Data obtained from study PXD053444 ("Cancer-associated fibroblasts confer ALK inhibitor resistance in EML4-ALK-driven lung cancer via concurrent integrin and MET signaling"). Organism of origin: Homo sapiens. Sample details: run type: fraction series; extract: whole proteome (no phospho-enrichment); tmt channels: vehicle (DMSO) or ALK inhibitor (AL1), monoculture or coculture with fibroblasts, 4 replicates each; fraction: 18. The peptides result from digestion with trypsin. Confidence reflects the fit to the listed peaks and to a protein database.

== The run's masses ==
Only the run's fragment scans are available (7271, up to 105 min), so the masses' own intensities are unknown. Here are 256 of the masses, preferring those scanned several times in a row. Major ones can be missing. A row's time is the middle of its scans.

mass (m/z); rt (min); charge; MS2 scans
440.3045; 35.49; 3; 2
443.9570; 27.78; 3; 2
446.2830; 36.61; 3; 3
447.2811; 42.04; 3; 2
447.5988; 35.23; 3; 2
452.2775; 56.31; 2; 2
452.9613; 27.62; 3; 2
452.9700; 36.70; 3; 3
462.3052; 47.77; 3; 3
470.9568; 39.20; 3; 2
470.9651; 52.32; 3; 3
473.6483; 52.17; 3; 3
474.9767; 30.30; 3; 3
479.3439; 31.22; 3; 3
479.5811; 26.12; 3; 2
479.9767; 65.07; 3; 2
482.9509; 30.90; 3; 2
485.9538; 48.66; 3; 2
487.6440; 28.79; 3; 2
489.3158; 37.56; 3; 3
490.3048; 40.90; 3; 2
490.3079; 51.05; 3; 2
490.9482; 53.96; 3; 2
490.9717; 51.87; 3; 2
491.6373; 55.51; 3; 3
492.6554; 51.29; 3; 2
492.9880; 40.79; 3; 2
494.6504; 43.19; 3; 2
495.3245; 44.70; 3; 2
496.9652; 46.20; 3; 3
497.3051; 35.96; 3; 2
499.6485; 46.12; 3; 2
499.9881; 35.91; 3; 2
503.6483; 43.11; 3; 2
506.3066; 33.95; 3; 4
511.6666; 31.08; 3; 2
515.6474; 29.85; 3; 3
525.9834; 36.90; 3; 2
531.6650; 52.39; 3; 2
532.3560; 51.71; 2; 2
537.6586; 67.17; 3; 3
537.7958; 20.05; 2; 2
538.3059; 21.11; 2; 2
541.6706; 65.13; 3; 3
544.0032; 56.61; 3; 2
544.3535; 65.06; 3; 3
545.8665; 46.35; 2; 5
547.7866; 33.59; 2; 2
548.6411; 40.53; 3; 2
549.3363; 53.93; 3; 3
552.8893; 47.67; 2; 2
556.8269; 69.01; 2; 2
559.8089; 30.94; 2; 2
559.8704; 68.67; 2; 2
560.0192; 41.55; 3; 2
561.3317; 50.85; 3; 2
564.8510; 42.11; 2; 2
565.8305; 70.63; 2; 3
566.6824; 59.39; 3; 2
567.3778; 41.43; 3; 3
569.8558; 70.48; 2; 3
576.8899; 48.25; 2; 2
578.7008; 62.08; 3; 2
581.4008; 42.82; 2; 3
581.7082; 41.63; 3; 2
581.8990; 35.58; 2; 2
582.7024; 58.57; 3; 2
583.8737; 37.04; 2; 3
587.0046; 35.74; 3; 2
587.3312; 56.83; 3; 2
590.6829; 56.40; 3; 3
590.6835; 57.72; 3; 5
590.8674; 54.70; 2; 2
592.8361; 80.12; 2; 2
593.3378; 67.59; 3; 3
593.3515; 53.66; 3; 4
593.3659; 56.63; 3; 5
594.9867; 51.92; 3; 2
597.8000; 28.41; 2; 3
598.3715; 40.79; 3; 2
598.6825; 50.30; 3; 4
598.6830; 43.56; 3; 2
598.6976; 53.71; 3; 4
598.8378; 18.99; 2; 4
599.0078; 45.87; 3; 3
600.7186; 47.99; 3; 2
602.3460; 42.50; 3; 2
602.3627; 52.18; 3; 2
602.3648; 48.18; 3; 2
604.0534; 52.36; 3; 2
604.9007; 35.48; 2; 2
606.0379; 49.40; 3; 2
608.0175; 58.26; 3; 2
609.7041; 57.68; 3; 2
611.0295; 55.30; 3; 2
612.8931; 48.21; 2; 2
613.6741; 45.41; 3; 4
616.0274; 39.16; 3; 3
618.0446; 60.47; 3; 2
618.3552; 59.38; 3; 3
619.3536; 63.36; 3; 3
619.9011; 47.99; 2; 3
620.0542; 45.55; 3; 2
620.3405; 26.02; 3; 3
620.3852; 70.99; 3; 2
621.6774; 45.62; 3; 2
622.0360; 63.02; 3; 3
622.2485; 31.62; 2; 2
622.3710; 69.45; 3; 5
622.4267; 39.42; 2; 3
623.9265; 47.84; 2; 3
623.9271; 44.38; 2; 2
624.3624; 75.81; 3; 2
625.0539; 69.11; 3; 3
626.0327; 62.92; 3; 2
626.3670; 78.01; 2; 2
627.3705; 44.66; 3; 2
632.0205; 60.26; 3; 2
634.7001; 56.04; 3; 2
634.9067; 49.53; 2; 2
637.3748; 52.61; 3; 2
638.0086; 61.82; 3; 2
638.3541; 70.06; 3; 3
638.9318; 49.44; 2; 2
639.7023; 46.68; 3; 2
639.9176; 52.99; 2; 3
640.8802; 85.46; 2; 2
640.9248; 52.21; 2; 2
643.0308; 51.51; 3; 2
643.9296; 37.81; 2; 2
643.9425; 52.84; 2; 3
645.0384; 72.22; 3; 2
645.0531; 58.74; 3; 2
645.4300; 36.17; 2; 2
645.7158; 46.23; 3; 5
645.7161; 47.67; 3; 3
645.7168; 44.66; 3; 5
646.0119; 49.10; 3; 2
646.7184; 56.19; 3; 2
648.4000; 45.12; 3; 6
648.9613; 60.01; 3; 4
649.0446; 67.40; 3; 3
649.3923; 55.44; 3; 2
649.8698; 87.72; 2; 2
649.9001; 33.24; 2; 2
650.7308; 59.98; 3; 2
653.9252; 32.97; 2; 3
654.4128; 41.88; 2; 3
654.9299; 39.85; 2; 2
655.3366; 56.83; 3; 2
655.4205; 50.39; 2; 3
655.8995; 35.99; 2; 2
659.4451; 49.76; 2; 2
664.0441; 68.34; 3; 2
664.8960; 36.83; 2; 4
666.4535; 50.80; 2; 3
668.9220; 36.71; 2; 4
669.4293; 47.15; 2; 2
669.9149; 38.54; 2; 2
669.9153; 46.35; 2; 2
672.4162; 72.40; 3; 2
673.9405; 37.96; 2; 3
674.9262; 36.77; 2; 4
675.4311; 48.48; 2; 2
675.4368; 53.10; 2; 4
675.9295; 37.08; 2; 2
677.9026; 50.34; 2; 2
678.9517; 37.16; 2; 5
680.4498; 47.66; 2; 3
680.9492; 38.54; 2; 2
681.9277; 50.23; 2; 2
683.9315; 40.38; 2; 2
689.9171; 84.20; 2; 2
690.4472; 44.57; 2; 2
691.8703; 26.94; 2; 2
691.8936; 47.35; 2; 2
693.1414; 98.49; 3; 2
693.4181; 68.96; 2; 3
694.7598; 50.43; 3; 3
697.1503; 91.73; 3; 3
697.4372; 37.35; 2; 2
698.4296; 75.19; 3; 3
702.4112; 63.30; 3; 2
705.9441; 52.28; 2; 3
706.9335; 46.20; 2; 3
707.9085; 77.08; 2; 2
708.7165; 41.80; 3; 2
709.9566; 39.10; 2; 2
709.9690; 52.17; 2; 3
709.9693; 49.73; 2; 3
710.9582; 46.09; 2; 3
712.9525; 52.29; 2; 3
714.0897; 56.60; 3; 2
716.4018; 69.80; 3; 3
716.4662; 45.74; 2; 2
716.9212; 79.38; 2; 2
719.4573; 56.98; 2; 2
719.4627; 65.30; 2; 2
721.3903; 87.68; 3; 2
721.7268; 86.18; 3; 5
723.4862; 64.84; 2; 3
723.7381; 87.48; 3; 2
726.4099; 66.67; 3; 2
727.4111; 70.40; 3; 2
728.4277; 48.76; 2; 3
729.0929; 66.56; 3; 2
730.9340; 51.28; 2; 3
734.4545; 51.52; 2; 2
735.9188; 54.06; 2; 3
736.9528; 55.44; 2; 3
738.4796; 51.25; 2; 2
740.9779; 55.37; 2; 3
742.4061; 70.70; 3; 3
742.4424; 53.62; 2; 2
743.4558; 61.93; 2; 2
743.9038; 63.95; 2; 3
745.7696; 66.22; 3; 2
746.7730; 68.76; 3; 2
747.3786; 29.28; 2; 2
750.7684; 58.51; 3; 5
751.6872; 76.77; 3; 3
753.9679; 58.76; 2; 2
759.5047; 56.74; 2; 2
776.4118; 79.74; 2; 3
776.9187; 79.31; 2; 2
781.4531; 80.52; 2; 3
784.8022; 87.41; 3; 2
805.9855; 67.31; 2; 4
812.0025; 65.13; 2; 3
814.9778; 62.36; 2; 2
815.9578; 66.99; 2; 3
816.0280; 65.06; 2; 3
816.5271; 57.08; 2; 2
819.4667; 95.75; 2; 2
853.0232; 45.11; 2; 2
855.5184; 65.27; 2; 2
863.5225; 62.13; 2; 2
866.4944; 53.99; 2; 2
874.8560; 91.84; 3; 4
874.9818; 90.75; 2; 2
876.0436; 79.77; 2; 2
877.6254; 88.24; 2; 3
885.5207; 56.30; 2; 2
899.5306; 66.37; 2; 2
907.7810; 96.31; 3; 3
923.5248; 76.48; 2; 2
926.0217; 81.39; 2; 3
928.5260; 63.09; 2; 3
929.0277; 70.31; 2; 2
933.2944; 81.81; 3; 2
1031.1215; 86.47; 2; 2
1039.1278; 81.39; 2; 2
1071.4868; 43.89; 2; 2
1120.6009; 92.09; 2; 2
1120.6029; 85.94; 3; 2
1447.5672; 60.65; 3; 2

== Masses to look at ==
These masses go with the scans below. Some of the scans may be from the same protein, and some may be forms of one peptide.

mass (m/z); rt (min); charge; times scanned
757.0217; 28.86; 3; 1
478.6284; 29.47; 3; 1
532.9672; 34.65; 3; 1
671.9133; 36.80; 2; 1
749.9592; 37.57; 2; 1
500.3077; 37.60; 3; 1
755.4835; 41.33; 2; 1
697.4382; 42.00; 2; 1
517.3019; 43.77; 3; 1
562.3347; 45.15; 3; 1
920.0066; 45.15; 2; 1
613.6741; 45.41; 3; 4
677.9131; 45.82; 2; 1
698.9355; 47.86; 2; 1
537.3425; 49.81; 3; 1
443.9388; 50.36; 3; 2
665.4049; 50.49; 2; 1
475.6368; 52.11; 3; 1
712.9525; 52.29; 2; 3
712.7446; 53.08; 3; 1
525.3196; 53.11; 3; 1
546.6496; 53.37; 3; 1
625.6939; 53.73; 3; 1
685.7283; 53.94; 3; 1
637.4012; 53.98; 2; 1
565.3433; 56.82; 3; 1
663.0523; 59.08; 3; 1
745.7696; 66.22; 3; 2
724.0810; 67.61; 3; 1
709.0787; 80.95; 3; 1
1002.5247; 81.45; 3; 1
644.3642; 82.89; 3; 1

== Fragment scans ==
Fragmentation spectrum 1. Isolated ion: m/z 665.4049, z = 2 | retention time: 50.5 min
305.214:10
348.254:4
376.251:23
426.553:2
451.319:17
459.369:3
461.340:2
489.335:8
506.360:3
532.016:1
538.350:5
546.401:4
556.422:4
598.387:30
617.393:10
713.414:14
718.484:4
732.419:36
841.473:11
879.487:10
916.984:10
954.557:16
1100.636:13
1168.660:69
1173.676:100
Top candidate: (tmtpro)-ALGADFK(tmtpro) 0.55; (tmtpro)-ALGDAFK(tmtpro) 0.20
The order of two neighbouring residues is in doubt.
Annotation, taking the likeliest candidate: {"intact tag": 305.214, "a1": 348.254, "b1": 376.251, "y1": 451.319, "a2": 461.340, "b2": 489.335, "y2": 598.387, "b4": 617.393, "y3": 713.414, "b5": 732.419, "y5": 841.473, "b6": 879.487, "y6": 954.557}

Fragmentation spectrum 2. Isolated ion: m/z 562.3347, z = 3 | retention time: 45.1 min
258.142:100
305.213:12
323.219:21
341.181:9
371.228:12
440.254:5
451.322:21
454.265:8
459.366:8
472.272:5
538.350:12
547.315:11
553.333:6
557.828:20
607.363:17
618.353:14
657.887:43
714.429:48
Top candidate: TGVLTVASYRVSK(tmtpro) 0.99
Protein: Prolyl 4-hydroxylase subunit alpha-2 (P4HA2, O15460)
Annotation: {"b3": 258.142, "intact tag": 305.213, "b4": 371.228, "y1": 451.322, "b5-H2O": 454.265, "b5": 472.272, "y2": 538.350, "b6-H2O": 553.333, "y7^2": 557.828, "y8^2": 607.363, "y9^2": 657.887, "y10^2": 714.429}

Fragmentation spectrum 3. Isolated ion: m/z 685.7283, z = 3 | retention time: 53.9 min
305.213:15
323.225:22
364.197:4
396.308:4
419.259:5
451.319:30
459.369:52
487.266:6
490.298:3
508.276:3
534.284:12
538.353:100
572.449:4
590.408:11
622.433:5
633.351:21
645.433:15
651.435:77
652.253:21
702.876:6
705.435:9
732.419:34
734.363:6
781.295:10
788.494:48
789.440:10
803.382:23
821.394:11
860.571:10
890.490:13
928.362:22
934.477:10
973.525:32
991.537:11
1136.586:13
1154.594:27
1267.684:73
Top candidate: (tmtpro)-NDVVGTTYLHLSK(tmtpro) 0.99
Protein: Myoferlin (MYOF, Q9NZM1)
Annotation: {"intact tag": 305.213, "b1": 419.259, "y1": 451.319, "b2": 534.284, "y2": 538.353, "b3": 633.351, "y3": 651.435, "b10^2": 702.876, "b4": 732.419, "y4": 788.494, "b5": 789.440, "b6": 890.490, "b7-H2O": 973.525, "b7": 991.537, "b8-H2O": 1136.586, "b8": 1154.594, "b9": 1267.684}

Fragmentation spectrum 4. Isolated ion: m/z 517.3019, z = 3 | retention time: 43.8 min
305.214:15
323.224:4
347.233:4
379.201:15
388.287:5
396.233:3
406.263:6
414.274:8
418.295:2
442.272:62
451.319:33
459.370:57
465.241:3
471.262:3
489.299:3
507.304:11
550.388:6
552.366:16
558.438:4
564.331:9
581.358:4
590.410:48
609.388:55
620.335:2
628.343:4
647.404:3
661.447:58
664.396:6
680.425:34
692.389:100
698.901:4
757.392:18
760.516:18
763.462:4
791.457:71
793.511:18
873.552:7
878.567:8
Top candidate: (tmtpro)-HWELAGTK(tmtpro) 0.90
Protein: Pre-mRNA-splicing factor ATP-dependent RNA helicase PRP16 (DHX38, Q92620)
Annotation: {"intact tag": 305.214, "b3^2": 379.201, "a1": 414.274, "b1": 442.272, "y1": 451.319, "b5^2": 471.262, "y2": 552.366, "y3": 609.388, "b2": 628.343, "y4": 680.425, "b3": 757.392, "y5": 793.511}

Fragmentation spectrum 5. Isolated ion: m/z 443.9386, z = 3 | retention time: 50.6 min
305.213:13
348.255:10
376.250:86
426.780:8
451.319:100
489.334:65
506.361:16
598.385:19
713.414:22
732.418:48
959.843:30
Top candidate: (tmtpro)-ALGDAFK(tmtpro) 0.95
Protein: Coiled-coil domain-containing protein 71L (CCDC71L, Q8N9Z2)
Annotation: {"intact tag": 305.213, "a1": 348.255, "b1": 376.250, "y1": 451.319, "b2": 489.334, "y2": 598.385, "b5": 732.418}

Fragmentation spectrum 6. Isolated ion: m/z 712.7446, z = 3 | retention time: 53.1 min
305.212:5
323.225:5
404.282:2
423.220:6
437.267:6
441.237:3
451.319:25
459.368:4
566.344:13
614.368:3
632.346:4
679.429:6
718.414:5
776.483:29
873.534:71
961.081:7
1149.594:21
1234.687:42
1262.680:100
Top candidate: (tmtpro)-VC(cam)RDNSILPPLDK(tmtpro) via the M+1 peak 0.99
Protein: Tight junction protein 1 (TJP1, Q07157)
Annotation: {"intact tag": 305.212, "b1": 404.282, "int PPLD": 423.220, "y5^2": 437.267, "y1": 451.319, "y2": 566.344, "y3": 679.429, "y4": 776.483, "y5": 873.534, "b7": 1149.594, "a8": 1234.687, "b8": 1262.680}

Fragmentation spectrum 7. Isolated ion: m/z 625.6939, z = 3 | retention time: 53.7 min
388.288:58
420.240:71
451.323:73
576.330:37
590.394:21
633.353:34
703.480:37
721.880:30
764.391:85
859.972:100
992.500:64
Top candidate: (tmtpro)-DGVGMVEYLRK(tmtpro) 0.99
Protein: Serine/arginine-rich splicing factor 9 (SRSF9, Q13242)
Annotation: {"b1": 420.240, "y1": 451.323, "b3": 576.330, "y2-NH3": 590.394, "b4": 633.353, "y3-NH3": 703.480, "b5": 764.391, "b7": 992.500}

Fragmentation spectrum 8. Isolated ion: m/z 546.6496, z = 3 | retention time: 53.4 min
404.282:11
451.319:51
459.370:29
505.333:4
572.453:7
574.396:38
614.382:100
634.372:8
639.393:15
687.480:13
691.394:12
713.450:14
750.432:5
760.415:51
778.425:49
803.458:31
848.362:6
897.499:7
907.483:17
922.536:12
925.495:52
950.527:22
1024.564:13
Top candidate: (tmtpro)-VTEGSFVYK(tmtpro) 0.99
Protein: Rab GDP dissociation inhibitor beta (GDI2, P50395)
Annotation: {"b1": 404.282, "y1": 451.319, "b2": 505.333, "y2": 614.382, "b3": 634.372, "b4": 691.394, "y3": 713.450, "a5": 750.432, "b5-H2O": 760.415, "b5": 778.425, "a6": 897.499, "b6-H2O": 907.483, "b6": 925.495, "b7": 1024.564}

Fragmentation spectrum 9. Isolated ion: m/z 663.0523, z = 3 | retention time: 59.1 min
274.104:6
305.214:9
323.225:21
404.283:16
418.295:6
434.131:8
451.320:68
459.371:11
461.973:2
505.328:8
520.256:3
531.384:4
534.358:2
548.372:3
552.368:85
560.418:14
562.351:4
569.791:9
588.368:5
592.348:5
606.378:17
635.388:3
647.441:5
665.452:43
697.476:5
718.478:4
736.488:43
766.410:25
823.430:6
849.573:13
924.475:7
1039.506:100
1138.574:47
Top candidate: (tmtpro)-VTTC(cam)GTDVIALTK(tmtpro) 0.99
Protein: BLOC-1-related complex subunit 7 (BORCS7, Q96B45)
Annotation: {"int GTD": 274.104, "intact tag": 305.214, "b1": 404.283, "int C(cam)GTD": 434.131, "y1": 451.320, "b2": 505.328, "y2-H2O": 534.358, "y2": 552.368, "b3-H2O": 588.368, "b3": 606.378, "y3-H2O": 647.441, "y3": 665.452, "y4-H2O": 718.478, "y4": 736.488, "b4": 766.410, "b5": 823.430, "y5": 849.573, "b6": 924.475, "b7": 1039.506, "b8": 1138.574}

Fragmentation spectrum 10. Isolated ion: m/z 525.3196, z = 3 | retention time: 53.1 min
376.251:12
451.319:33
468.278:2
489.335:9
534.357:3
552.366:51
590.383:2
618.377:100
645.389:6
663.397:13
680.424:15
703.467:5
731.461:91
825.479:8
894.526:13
Top candidate: (tmtpro)-ALEIYQTK(tmtpro) 0.99
Protein: Kinesin light chain 1 (KLC1, Q07866)
Annotation: {"b1": 376.251, "y1": 451.319, "b2": 489.335, "y2-H2O": 534.357, "y2": 552.366, "a3": 590.383, "b3": 618.377, "y3-NH3": 663.397, "y3": 680.424, "a4": 703.467, "b4": 731.461, "y4-H2O": 825.479, "b5": 894.526}

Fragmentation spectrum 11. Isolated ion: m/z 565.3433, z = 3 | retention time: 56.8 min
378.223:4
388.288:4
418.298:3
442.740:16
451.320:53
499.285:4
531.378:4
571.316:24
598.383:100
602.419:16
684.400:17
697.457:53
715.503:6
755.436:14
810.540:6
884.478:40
Top candidate: (tmtpro)-HELAEIVFK(tmtpro) 0.99
Protein: Small ribosomal subunit protein uS17m (MRPS17, Q9Y2R5)
Annotation: {"b4^2": 378.223, "b5^2": 442.740, "y1": 451.320, "b6^2": 499.285, "b2": 571.316, "y2": 598.383, "b3": 684.400, "y3": 697.457, "b4": 755.436, "y4": 810.540, "b5": 884.478}

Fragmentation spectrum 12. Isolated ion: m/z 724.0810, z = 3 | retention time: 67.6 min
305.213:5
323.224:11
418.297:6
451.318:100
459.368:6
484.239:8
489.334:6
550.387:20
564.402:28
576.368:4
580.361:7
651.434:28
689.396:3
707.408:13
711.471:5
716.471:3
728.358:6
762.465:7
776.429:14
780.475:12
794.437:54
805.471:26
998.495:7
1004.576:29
Top candidate: (tmtpro)-LASMSPIGTDLETVK(tmtpro) 0.99
Protein: Dystonin (DST, Q03001)
Annotation: {"intact tag": 305.213, "b1": 418.297, "y1": 451.318, "int PIGTD": 484.239, "b2": 489.334, "y2": 550.387, "b3": 576.368, "y3": 651.434, "b4-H2O": 689.396, "b4": 707.408, "y4-H2O": 762.465, "b5-H2O": 776.429, "y4": 780.475, "b5": 794.437, "b7": 1004.576}

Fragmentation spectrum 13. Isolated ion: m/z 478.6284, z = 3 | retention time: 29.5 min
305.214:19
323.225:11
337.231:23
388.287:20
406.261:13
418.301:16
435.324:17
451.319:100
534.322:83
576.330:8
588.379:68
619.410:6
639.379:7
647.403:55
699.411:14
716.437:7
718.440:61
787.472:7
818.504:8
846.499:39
Top candidate: (tmtpro)-TQLAQHK(tmtpro) 0.99
Protein: Dystonin (DST, Q03001)
Annotation: {"intact tag": 305.214, "b1": 406.261, "y1": 451.319, "b2": 534.322, "y2": 588.379, "a3": 619.410, "b3": 647.403, "y3-NH3": 699.411, "y3": 716.437, "b4": 718.440, "y4": 787.472, "a5": 818.504, "b5": 846.499}

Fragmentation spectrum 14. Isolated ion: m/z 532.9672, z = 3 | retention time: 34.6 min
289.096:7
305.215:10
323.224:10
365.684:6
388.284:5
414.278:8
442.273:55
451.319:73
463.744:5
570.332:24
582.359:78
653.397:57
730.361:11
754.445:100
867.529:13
Top candidate: (tmtpro)-HQC(cam)ITAMK(tmtpro) 0.99
Protein: Nuclear pore complex protein Nup98-Nup96 (NUP98, P52948)
Annotation: {"int QC(cam)": 289.096, "intact tag": 305.215, "b3^2": 365.684, "a1": 414.278, "b1": 442.273, "y1": 451.319, "b5-H2O^2": 463.744, "b2": 570.332, "y2": 582.359, "y3": 653.397, "b3": 730.361, "y4": 754.445, "y5": 867.529}

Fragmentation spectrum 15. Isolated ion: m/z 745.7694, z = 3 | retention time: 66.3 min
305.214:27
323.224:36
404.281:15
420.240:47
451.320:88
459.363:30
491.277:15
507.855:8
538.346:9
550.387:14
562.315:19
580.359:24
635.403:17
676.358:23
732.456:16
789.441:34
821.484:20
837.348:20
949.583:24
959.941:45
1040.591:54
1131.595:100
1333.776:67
Top candidate: (tmtpro)-DAANLLNDALAIREK(tmtpro) 0.99
Protein: Kinesin light chain 1 (KLC1, Q07866)
Annotation: {"intact tag": 305.214, "b1": 420.240, "y1": 451.320, "b2": 491.277, "b3": 562.315, "y2": 580.359, "b4": 676.358, "b5": 789.441, "b8": 1131.595, "y9": 1333.776}

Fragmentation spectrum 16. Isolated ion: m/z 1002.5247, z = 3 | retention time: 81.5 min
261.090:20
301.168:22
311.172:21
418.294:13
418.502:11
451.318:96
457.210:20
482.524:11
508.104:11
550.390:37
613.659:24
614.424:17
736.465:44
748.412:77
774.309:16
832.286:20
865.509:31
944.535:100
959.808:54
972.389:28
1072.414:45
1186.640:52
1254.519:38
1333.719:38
Top candidate: (tmtpro)-LSDQPVMEASFPNVSSFEWVK(tmtpro) 0.90
Protein: Prolyl endopeptidase-like (PREPL, Q4J6C6)
Annotation: {"int ME": 261.090, "int PNV": 311.172, "b1": 418.294, "y1": 451.318, "int PVME": 457.210, "y2": 550.390, "y3": 736.465, "b4": 748.412, "y4": 865.509, "b6": 944.535, "y7": 1186.640}

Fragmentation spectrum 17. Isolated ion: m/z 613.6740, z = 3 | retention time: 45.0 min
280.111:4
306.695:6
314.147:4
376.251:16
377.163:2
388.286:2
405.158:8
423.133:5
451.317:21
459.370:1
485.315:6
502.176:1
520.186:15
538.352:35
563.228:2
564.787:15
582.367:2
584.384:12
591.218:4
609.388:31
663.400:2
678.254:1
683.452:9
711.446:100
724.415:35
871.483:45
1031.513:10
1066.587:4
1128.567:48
Top candidate: (tmtpro)-AHVVPC(cam)FDASK(tmtpro) 0.99
Protein: Filamin-A (FLNA, P21333)
Annotation: {"b3^2": 306.695, "b1": 376.251, "int PC(cam)F": 405.158, "int C(cam)FD": 423.133, "y1": 451.317, "a2": 485.315, "int PC(cam)FD": 520.186, "y2": 538.352, "y7^2": 564.787, "a3": 584.384, "y3": 609.388, "int PC(cam)FDAS": 678.254, "a4": 683.452, "b4": 711.446, "y4": 724.415, "y5": 871.483, "y6": 1031.513, "y7": 1128.567}

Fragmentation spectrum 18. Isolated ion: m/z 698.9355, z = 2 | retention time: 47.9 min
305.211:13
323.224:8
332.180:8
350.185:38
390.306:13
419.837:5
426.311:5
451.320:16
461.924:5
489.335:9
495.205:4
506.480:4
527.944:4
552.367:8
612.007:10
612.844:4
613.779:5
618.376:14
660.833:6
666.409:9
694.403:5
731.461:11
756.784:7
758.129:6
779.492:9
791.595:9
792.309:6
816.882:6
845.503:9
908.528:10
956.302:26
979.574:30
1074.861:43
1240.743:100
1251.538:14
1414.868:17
Top candidate: (tmtpro)-IAELNTK(tmtpro) 0.99
Protein: Dystonin (DST, Q03001)
Annotation: {"intact tag": 305.211, "a1": 390.306, "y1": 451.320, "b2": 489.335, "y2": 552.367, "b3": 618.376, "y3": 666.409, "b4": 731.461, "y4": 779.492, "b5": 845.503, "y5": 908.528, "y6": 979.574}

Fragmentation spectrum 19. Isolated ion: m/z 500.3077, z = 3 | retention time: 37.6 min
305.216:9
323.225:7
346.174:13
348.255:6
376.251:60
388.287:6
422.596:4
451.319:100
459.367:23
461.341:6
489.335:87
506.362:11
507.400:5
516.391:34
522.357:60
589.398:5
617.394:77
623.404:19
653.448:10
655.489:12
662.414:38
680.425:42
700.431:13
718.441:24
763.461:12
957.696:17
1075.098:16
Top candidate: (tmtpro)-ALQTTGTAK(tmtpro) 0.99
Protein: Nuclear pore complex protein Nup98-Nup96 (NUP98, P52948)
Annotation: {"intact tag": 305.216, "a1": 348.255, "b1": 376.251, "y1": 451.319, "a2": 461.341, "b2": 489.335, "y2": 522.357, "a3": 589.398, "b3": 617.394, "y3": 623.404, "y4-H2O": 662.414, "y4": 680.425, "b4-H2O": 700.431, "b4": 718.441, "y5-H2O": 763.461}

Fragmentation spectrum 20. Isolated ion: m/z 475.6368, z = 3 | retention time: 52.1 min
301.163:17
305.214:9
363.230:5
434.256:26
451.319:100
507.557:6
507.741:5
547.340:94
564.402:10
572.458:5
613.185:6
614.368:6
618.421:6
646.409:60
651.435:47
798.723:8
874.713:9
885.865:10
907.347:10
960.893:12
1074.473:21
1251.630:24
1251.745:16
Top candidate: (tmtpro)-ELVQSLK(tmtpro) 0.50; (tmtpro)-EIVQSLK(tmtpro) 0.50
Mass alone cannot separate the I and L versions.
Protein: Prolyl 4-hydroxylase subunit alpha-2 (P4HA2, O15460) (or a close relative)
Annotation, taking the likeliest candidate: {"intact tag": 305.214, "b1": 434.256, "y1": 451.319, "b2": 547.340, "y2": 564.402, "b3": 646.409, "y3": 651.435}

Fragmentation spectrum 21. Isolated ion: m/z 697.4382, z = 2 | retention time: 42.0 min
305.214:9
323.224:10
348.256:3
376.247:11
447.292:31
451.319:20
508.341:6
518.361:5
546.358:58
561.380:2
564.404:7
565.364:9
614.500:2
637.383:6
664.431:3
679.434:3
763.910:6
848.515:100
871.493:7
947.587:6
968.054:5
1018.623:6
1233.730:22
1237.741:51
Top candidate: (tmtpro)-AAVPSVNK(tmtpro) 0.99
Protein: Protein MANBAL (MANBAL, Q9NQG1)
Annotation: {"intact tag": 305.214, "a1": 348.256, "b1": 376.247, "b2": 447.292, "y1": 451.319, "a3": 518.361, "b3": 546.358, "y2": 565.364, "y3": 664.431, "y5": 848.515, "y6": 947.587, "y7": 1018.623}

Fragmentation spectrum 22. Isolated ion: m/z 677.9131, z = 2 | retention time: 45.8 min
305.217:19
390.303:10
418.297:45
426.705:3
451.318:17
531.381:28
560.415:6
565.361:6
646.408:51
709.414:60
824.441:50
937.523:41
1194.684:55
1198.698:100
Top candidate: (tmtpro)-ILDSGNK(tmtpro) 0.99
Protein: C-X-C motif chemokine 6 (CXCL6, P80162)
Annotation: {"a1": 390.303, "b1": 418.297, "y1": 451.318, "b2": 531.381, "y2": 565.361, "b3": 646.408, "y4": 709.414, "y5": 824.441, "y6": 937.523}

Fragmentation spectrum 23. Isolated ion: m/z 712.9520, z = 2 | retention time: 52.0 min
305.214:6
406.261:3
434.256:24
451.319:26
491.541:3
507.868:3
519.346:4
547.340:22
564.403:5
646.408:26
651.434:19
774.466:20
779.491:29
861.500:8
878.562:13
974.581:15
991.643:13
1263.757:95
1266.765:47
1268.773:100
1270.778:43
Top candidate: (tmtpro)-ELVQSLK(tmtpro) 0.50; (tmtpro)-EIVQSLK(tmtpro) 0.50
Mass alone cannot separate the I and L versions.
Protein: Prolyl 4-hydroxylase subunit alpha-2 (P4HA2, O15460) (or a close relative)
Annotation, taking the likeliest candidate: {"intact tag": 305.214, "a1": 406.261, "b1": 434.256, "y1": 451.319, "a2": 519.346, "b2": 547.340, "y2": 564.403, "b3": 646.408, "y3": 651.434, "b4": 774.466, "y4": 779.491, "b5": 861.500, "y5": 878.562, "b6": 974.581, "y6": 991.643}

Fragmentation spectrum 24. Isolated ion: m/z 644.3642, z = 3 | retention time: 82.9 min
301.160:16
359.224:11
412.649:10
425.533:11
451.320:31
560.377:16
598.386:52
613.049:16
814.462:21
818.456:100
Top candidate: (tmtpro)-GVVEEWLSEFK(tmtpro) 0.99
Protein: Hyccin (HYCC1, Q9BYI3)
Annotation: {"y1": 451.320, "b3": 560.377, "y2": 598.386, "y4": 814.462, "b5": 818.456}

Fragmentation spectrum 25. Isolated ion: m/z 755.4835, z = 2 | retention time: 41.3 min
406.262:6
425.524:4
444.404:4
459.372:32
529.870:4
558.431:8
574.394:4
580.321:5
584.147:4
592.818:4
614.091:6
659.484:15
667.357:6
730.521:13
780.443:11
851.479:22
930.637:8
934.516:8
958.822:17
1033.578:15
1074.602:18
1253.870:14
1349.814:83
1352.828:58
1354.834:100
Top candidate: unidentified

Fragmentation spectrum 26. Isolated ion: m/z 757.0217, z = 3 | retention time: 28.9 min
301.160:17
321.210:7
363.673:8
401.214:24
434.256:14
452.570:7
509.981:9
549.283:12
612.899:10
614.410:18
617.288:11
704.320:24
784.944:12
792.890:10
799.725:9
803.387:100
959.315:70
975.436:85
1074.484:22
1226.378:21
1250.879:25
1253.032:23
Top candidate: (tmtpro)-EDRSASSGAEGDVSSEREP 0.90
Protein: D-aminoacyl-tRNA deacylase 1 (DTD1, Q8TEA8)
Annotation: {"y3": 401.214, "b1": 434.256, "b2": 549.283, "y5": 617.288, "y6": 704.320, "y7": 803.387, "y9": 975.436}

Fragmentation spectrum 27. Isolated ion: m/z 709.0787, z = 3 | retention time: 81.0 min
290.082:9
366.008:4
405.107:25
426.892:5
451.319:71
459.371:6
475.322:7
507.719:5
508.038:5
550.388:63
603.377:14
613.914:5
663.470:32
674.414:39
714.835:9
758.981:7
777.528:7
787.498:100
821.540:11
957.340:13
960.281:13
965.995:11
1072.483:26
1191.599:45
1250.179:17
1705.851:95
Top candidate: (tmtpro)-VAQALC(cam)EDLSALVK(tmtpro) 0.99
Protein: Dystonin (DST, Q03001)
Annotation: {"int C(cam)E": 290.082, "int C(cam)ED": 405.107, "y1": 451.319, "b2": 475.322, "y2": 550.388, "b3": 603.377, "y3": 663.470, "b4": 674.414, "b5": 787.498, "y5": 821.540, "b8": 1191.599}

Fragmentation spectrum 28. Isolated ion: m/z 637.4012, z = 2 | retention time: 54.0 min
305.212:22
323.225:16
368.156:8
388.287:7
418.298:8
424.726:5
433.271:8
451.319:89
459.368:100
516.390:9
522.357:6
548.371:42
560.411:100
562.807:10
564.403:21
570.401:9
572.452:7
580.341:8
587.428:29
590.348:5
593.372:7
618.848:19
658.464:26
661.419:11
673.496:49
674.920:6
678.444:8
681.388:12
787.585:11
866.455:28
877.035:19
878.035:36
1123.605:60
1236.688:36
Top candidate: no peptide assigned

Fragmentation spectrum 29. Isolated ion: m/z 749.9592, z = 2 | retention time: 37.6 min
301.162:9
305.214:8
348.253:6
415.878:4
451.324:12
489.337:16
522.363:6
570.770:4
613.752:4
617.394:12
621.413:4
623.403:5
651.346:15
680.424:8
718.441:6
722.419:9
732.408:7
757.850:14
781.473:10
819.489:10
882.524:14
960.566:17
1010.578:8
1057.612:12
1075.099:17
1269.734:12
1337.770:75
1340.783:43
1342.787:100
Same neutral mass as scan 19, at another charge and at about the same time. Shared peaks include scan 19's b2, b3, b4, y1, y2, y3 and y4.
Top candidate: (tmtpro)-ALQTTGTAK(tmtpro) 0.99
Protein: Nuclear pore complex protein Nup98-Nup96 (NUP98, P52948)
Annotation: {"intact tag": 305.214, "a1": 348.253, "y1": 451.324, "b2": 489.337, "y2": 522.363, "b3": 617.394, "y3": 623.403, "y4": 680.424, "b4": 718.441, "y5": 781.473, "b5": 819.489, "y6": 882.524, "y7": 1010.578}

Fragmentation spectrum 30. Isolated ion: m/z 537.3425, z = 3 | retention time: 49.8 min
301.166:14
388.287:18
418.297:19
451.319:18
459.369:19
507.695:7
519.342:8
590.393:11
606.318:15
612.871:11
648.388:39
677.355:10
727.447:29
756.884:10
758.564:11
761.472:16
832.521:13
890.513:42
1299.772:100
Top candidate: (tmtpro)-ITEIELRK(tmtpro) 0.99
Protein: Cleavage and polyadenylation specificity factor subunit 2 (CPSF2, Q9P2I0)
Annotation: {"b1": 418.297, "y1": 451.319, "b2": 519.342, "y2-NH3": 590.393, "b3": 648.388, "b4": 761.472, "y4-NH3": 832.521, "b5": 890.513}

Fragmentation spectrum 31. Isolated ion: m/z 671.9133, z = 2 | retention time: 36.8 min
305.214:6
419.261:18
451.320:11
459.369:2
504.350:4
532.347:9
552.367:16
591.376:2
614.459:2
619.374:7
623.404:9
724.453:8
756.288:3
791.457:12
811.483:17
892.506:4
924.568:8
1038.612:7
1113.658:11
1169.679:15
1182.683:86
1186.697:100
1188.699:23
Top candidate: (tmtpro)-NLSTATK(tmtpro) 0.99
Protein: Prefoldin subunit 3 (VBP1, P61758)
Annotation: {"intact tag": 305.214, "b1": 419.261, "y1": 451.320, "a2": 504.350, "b2": 532.347, "y2": 552.367, "a3": 591.376, "b3": 619.374, "y3": 623.404, "y4": 724.453, "b5": 791.457, "y5": 811.483, "b6": 892.506, "y6": 924.568}

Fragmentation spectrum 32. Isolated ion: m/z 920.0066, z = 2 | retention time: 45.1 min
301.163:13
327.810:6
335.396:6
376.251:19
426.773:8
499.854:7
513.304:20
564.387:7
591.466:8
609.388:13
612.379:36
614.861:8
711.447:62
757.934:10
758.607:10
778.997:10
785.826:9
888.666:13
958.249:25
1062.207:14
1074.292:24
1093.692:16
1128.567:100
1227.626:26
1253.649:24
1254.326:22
Same neutral mass as scan 17, in a different charge state and at about the same time. The peaks in common include scan 17's b1, b4, y3 and y7.
Top candidate: (tmtpro)-AHVVPC(cam)FDASK(tmtpro) 0.99
Protein: Filamin-A (FLNA, P21333)
Annotation: {"b1": 376.251, "b2": 513.304, "y3": 609.388, "b3": 612.379, "b4": 711.447, "y7": 1128.567, "y8": 1227.626}

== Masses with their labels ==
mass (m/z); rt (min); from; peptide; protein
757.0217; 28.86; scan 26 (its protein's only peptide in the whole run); (tmtpro)-EDRSASSGAEGDVSSEREP; DTD1 (rests on one peptide)
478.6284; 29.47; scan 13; (tmtpro)-TQLAQHK(tmtpro); DST
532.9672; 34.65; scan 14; (tmtpro)-HQC(cam)ITAMK(tmtpro); NUP98
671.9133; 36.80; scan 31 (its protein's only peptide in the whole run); (tmtpro)-NLSTATK(tmtpro); VBP1 (rests on one peptide)
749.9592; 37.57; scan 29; (tmtpro)-ALQTTGTAK(tmtpro); NUP98
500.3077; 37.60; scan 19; (tmtpro)-ALQTTGTAK(tmtpro); NUP98
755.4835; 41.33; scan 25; unknown; -
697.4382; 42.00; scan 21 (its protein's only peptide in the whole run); (tmtpro)-AAVPSVNK(tmtpro); MANBAL (rests on one peptide)
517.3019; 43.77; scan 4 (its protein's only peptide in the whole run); (tmtpro)-HWELAGTK(tmtpro); DHX38 (rests on one peptide)
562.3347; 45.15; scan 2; TGVLTVASYRVSK(tmtpro); P4HA2
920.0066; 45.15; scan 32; (tmtpro)-AHVVPC(cam)FDASK(tmtpro); FLNA
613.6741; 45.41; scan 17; (tmtpro)-AHVVPC(cam)FDASK(tmtpro); FLNA
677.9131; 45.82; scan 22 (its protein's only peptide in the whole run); (tmtpro)-ILDSGNK(tmtpro); CXCL6 (rests on one peptide)
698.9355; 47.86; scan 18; (tmtpro)-IAELNTK(tmtpro); DST
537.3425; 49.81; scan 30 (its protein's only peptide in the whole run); (tmtpro)-ITEIELRK(tmtpro); CPSF2 (rests on one peptide)
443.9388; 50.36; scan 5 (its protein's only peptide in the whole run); (tmtpro)-ALGDAFK(tmtpro); CCDC71L (rests on one peptide)
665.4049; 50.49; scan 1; (tmtpro)-ALGADFK(tmtpro) (uncertain); -
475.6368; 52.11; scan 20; (tmtpro)-ELVQSLK(tmtpro) (I or L uncertain); P4HA2 (or a close relative)
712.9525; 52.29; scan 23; (tmtpro)-ELVQSLK(tmtpro) (I or L uncertain); P4HA2 (or a close relative)
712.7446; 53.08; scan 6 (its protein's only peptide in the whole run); (tmtpro)-VC(cam)RDNSILPPLDK(tmtpro) via the M+1 peak; TJP1 (rests on one peptide)
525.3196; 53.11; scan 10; (tmtpro)-ALEIYQTK(tmtpro); KLC1
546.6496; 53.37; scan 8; (tmtpro)-VTEGSFVYK(tmtpro); GDI2
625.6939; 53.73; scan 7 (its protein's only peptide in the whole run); (tmtpro)-DGVGMVEYLRK(tmtpro); SRSF9 (rests on one peptide)
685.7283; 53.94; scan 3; (tmtpro)-NDVVGTTYLHLSK(tmtpro); MYOF
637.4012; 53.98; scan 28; unknown; -
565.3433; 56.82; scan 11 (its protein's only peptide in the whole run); (tmtpro)-HELAEIVFK(tmtpro); MRPS17 (rests on one peptide)
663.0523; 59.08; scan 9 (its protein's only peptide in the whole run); (tmtpro)-VTTC(cam)GTDVIALTK(tmtpro); BORCS7 (rests on one peptide)
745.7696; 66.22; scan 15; (tmtpro)-DAANLLNDALAIREK(tmtpro); KLC1
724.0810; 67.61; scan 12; (tmtpro)-LASMSPIGTDLETVK(tmtpro); DST
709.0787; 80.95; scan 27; (tmtpro)-VAQALC(cam)EDLSALVK(tmtpro); DST
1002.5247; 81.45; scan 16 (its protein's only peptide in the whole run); (tmtpro)-LSDQPVMEASFPNVSSFEWVK(tmtpro); PREPL (rests on one peptide)
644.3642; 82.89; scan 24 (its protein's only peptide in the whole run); (tmtpro)-GVVEEWLSEFK(tmtpro); HYCC1 (rests on one peptide)

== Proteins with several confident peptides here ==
- Scans 2, 20 and 23: 2 peptides of Prolyl 4-hydroxylase subunit alpha-2 (P4HA2, O15460). These scans cover residues 39-45 and 371-383 of its 535 residues. 1 of the peptides could also come from a close relative.
- Scans 10 and 15: 2 peptides of Kinesin light chain 1 (KLC1, Q07866). These scans cover residues 273-287 and 365-372 of its 573 residues.
- Scans 12, 13, 18 and 27: 4 peptides of Dystonin (DST, Q03001). These scans cover residues 4505-4511, 4795-4808, 6290-6304 and 6742-6748 of its 7570 residues.
- Scans 14, 19 and 29: 2 peptides of Nuclear pore complex protein Nup98-Nup96 (NUP98, P52948). These scans cover residues 186-193 and 564-572 of its 1817 residues.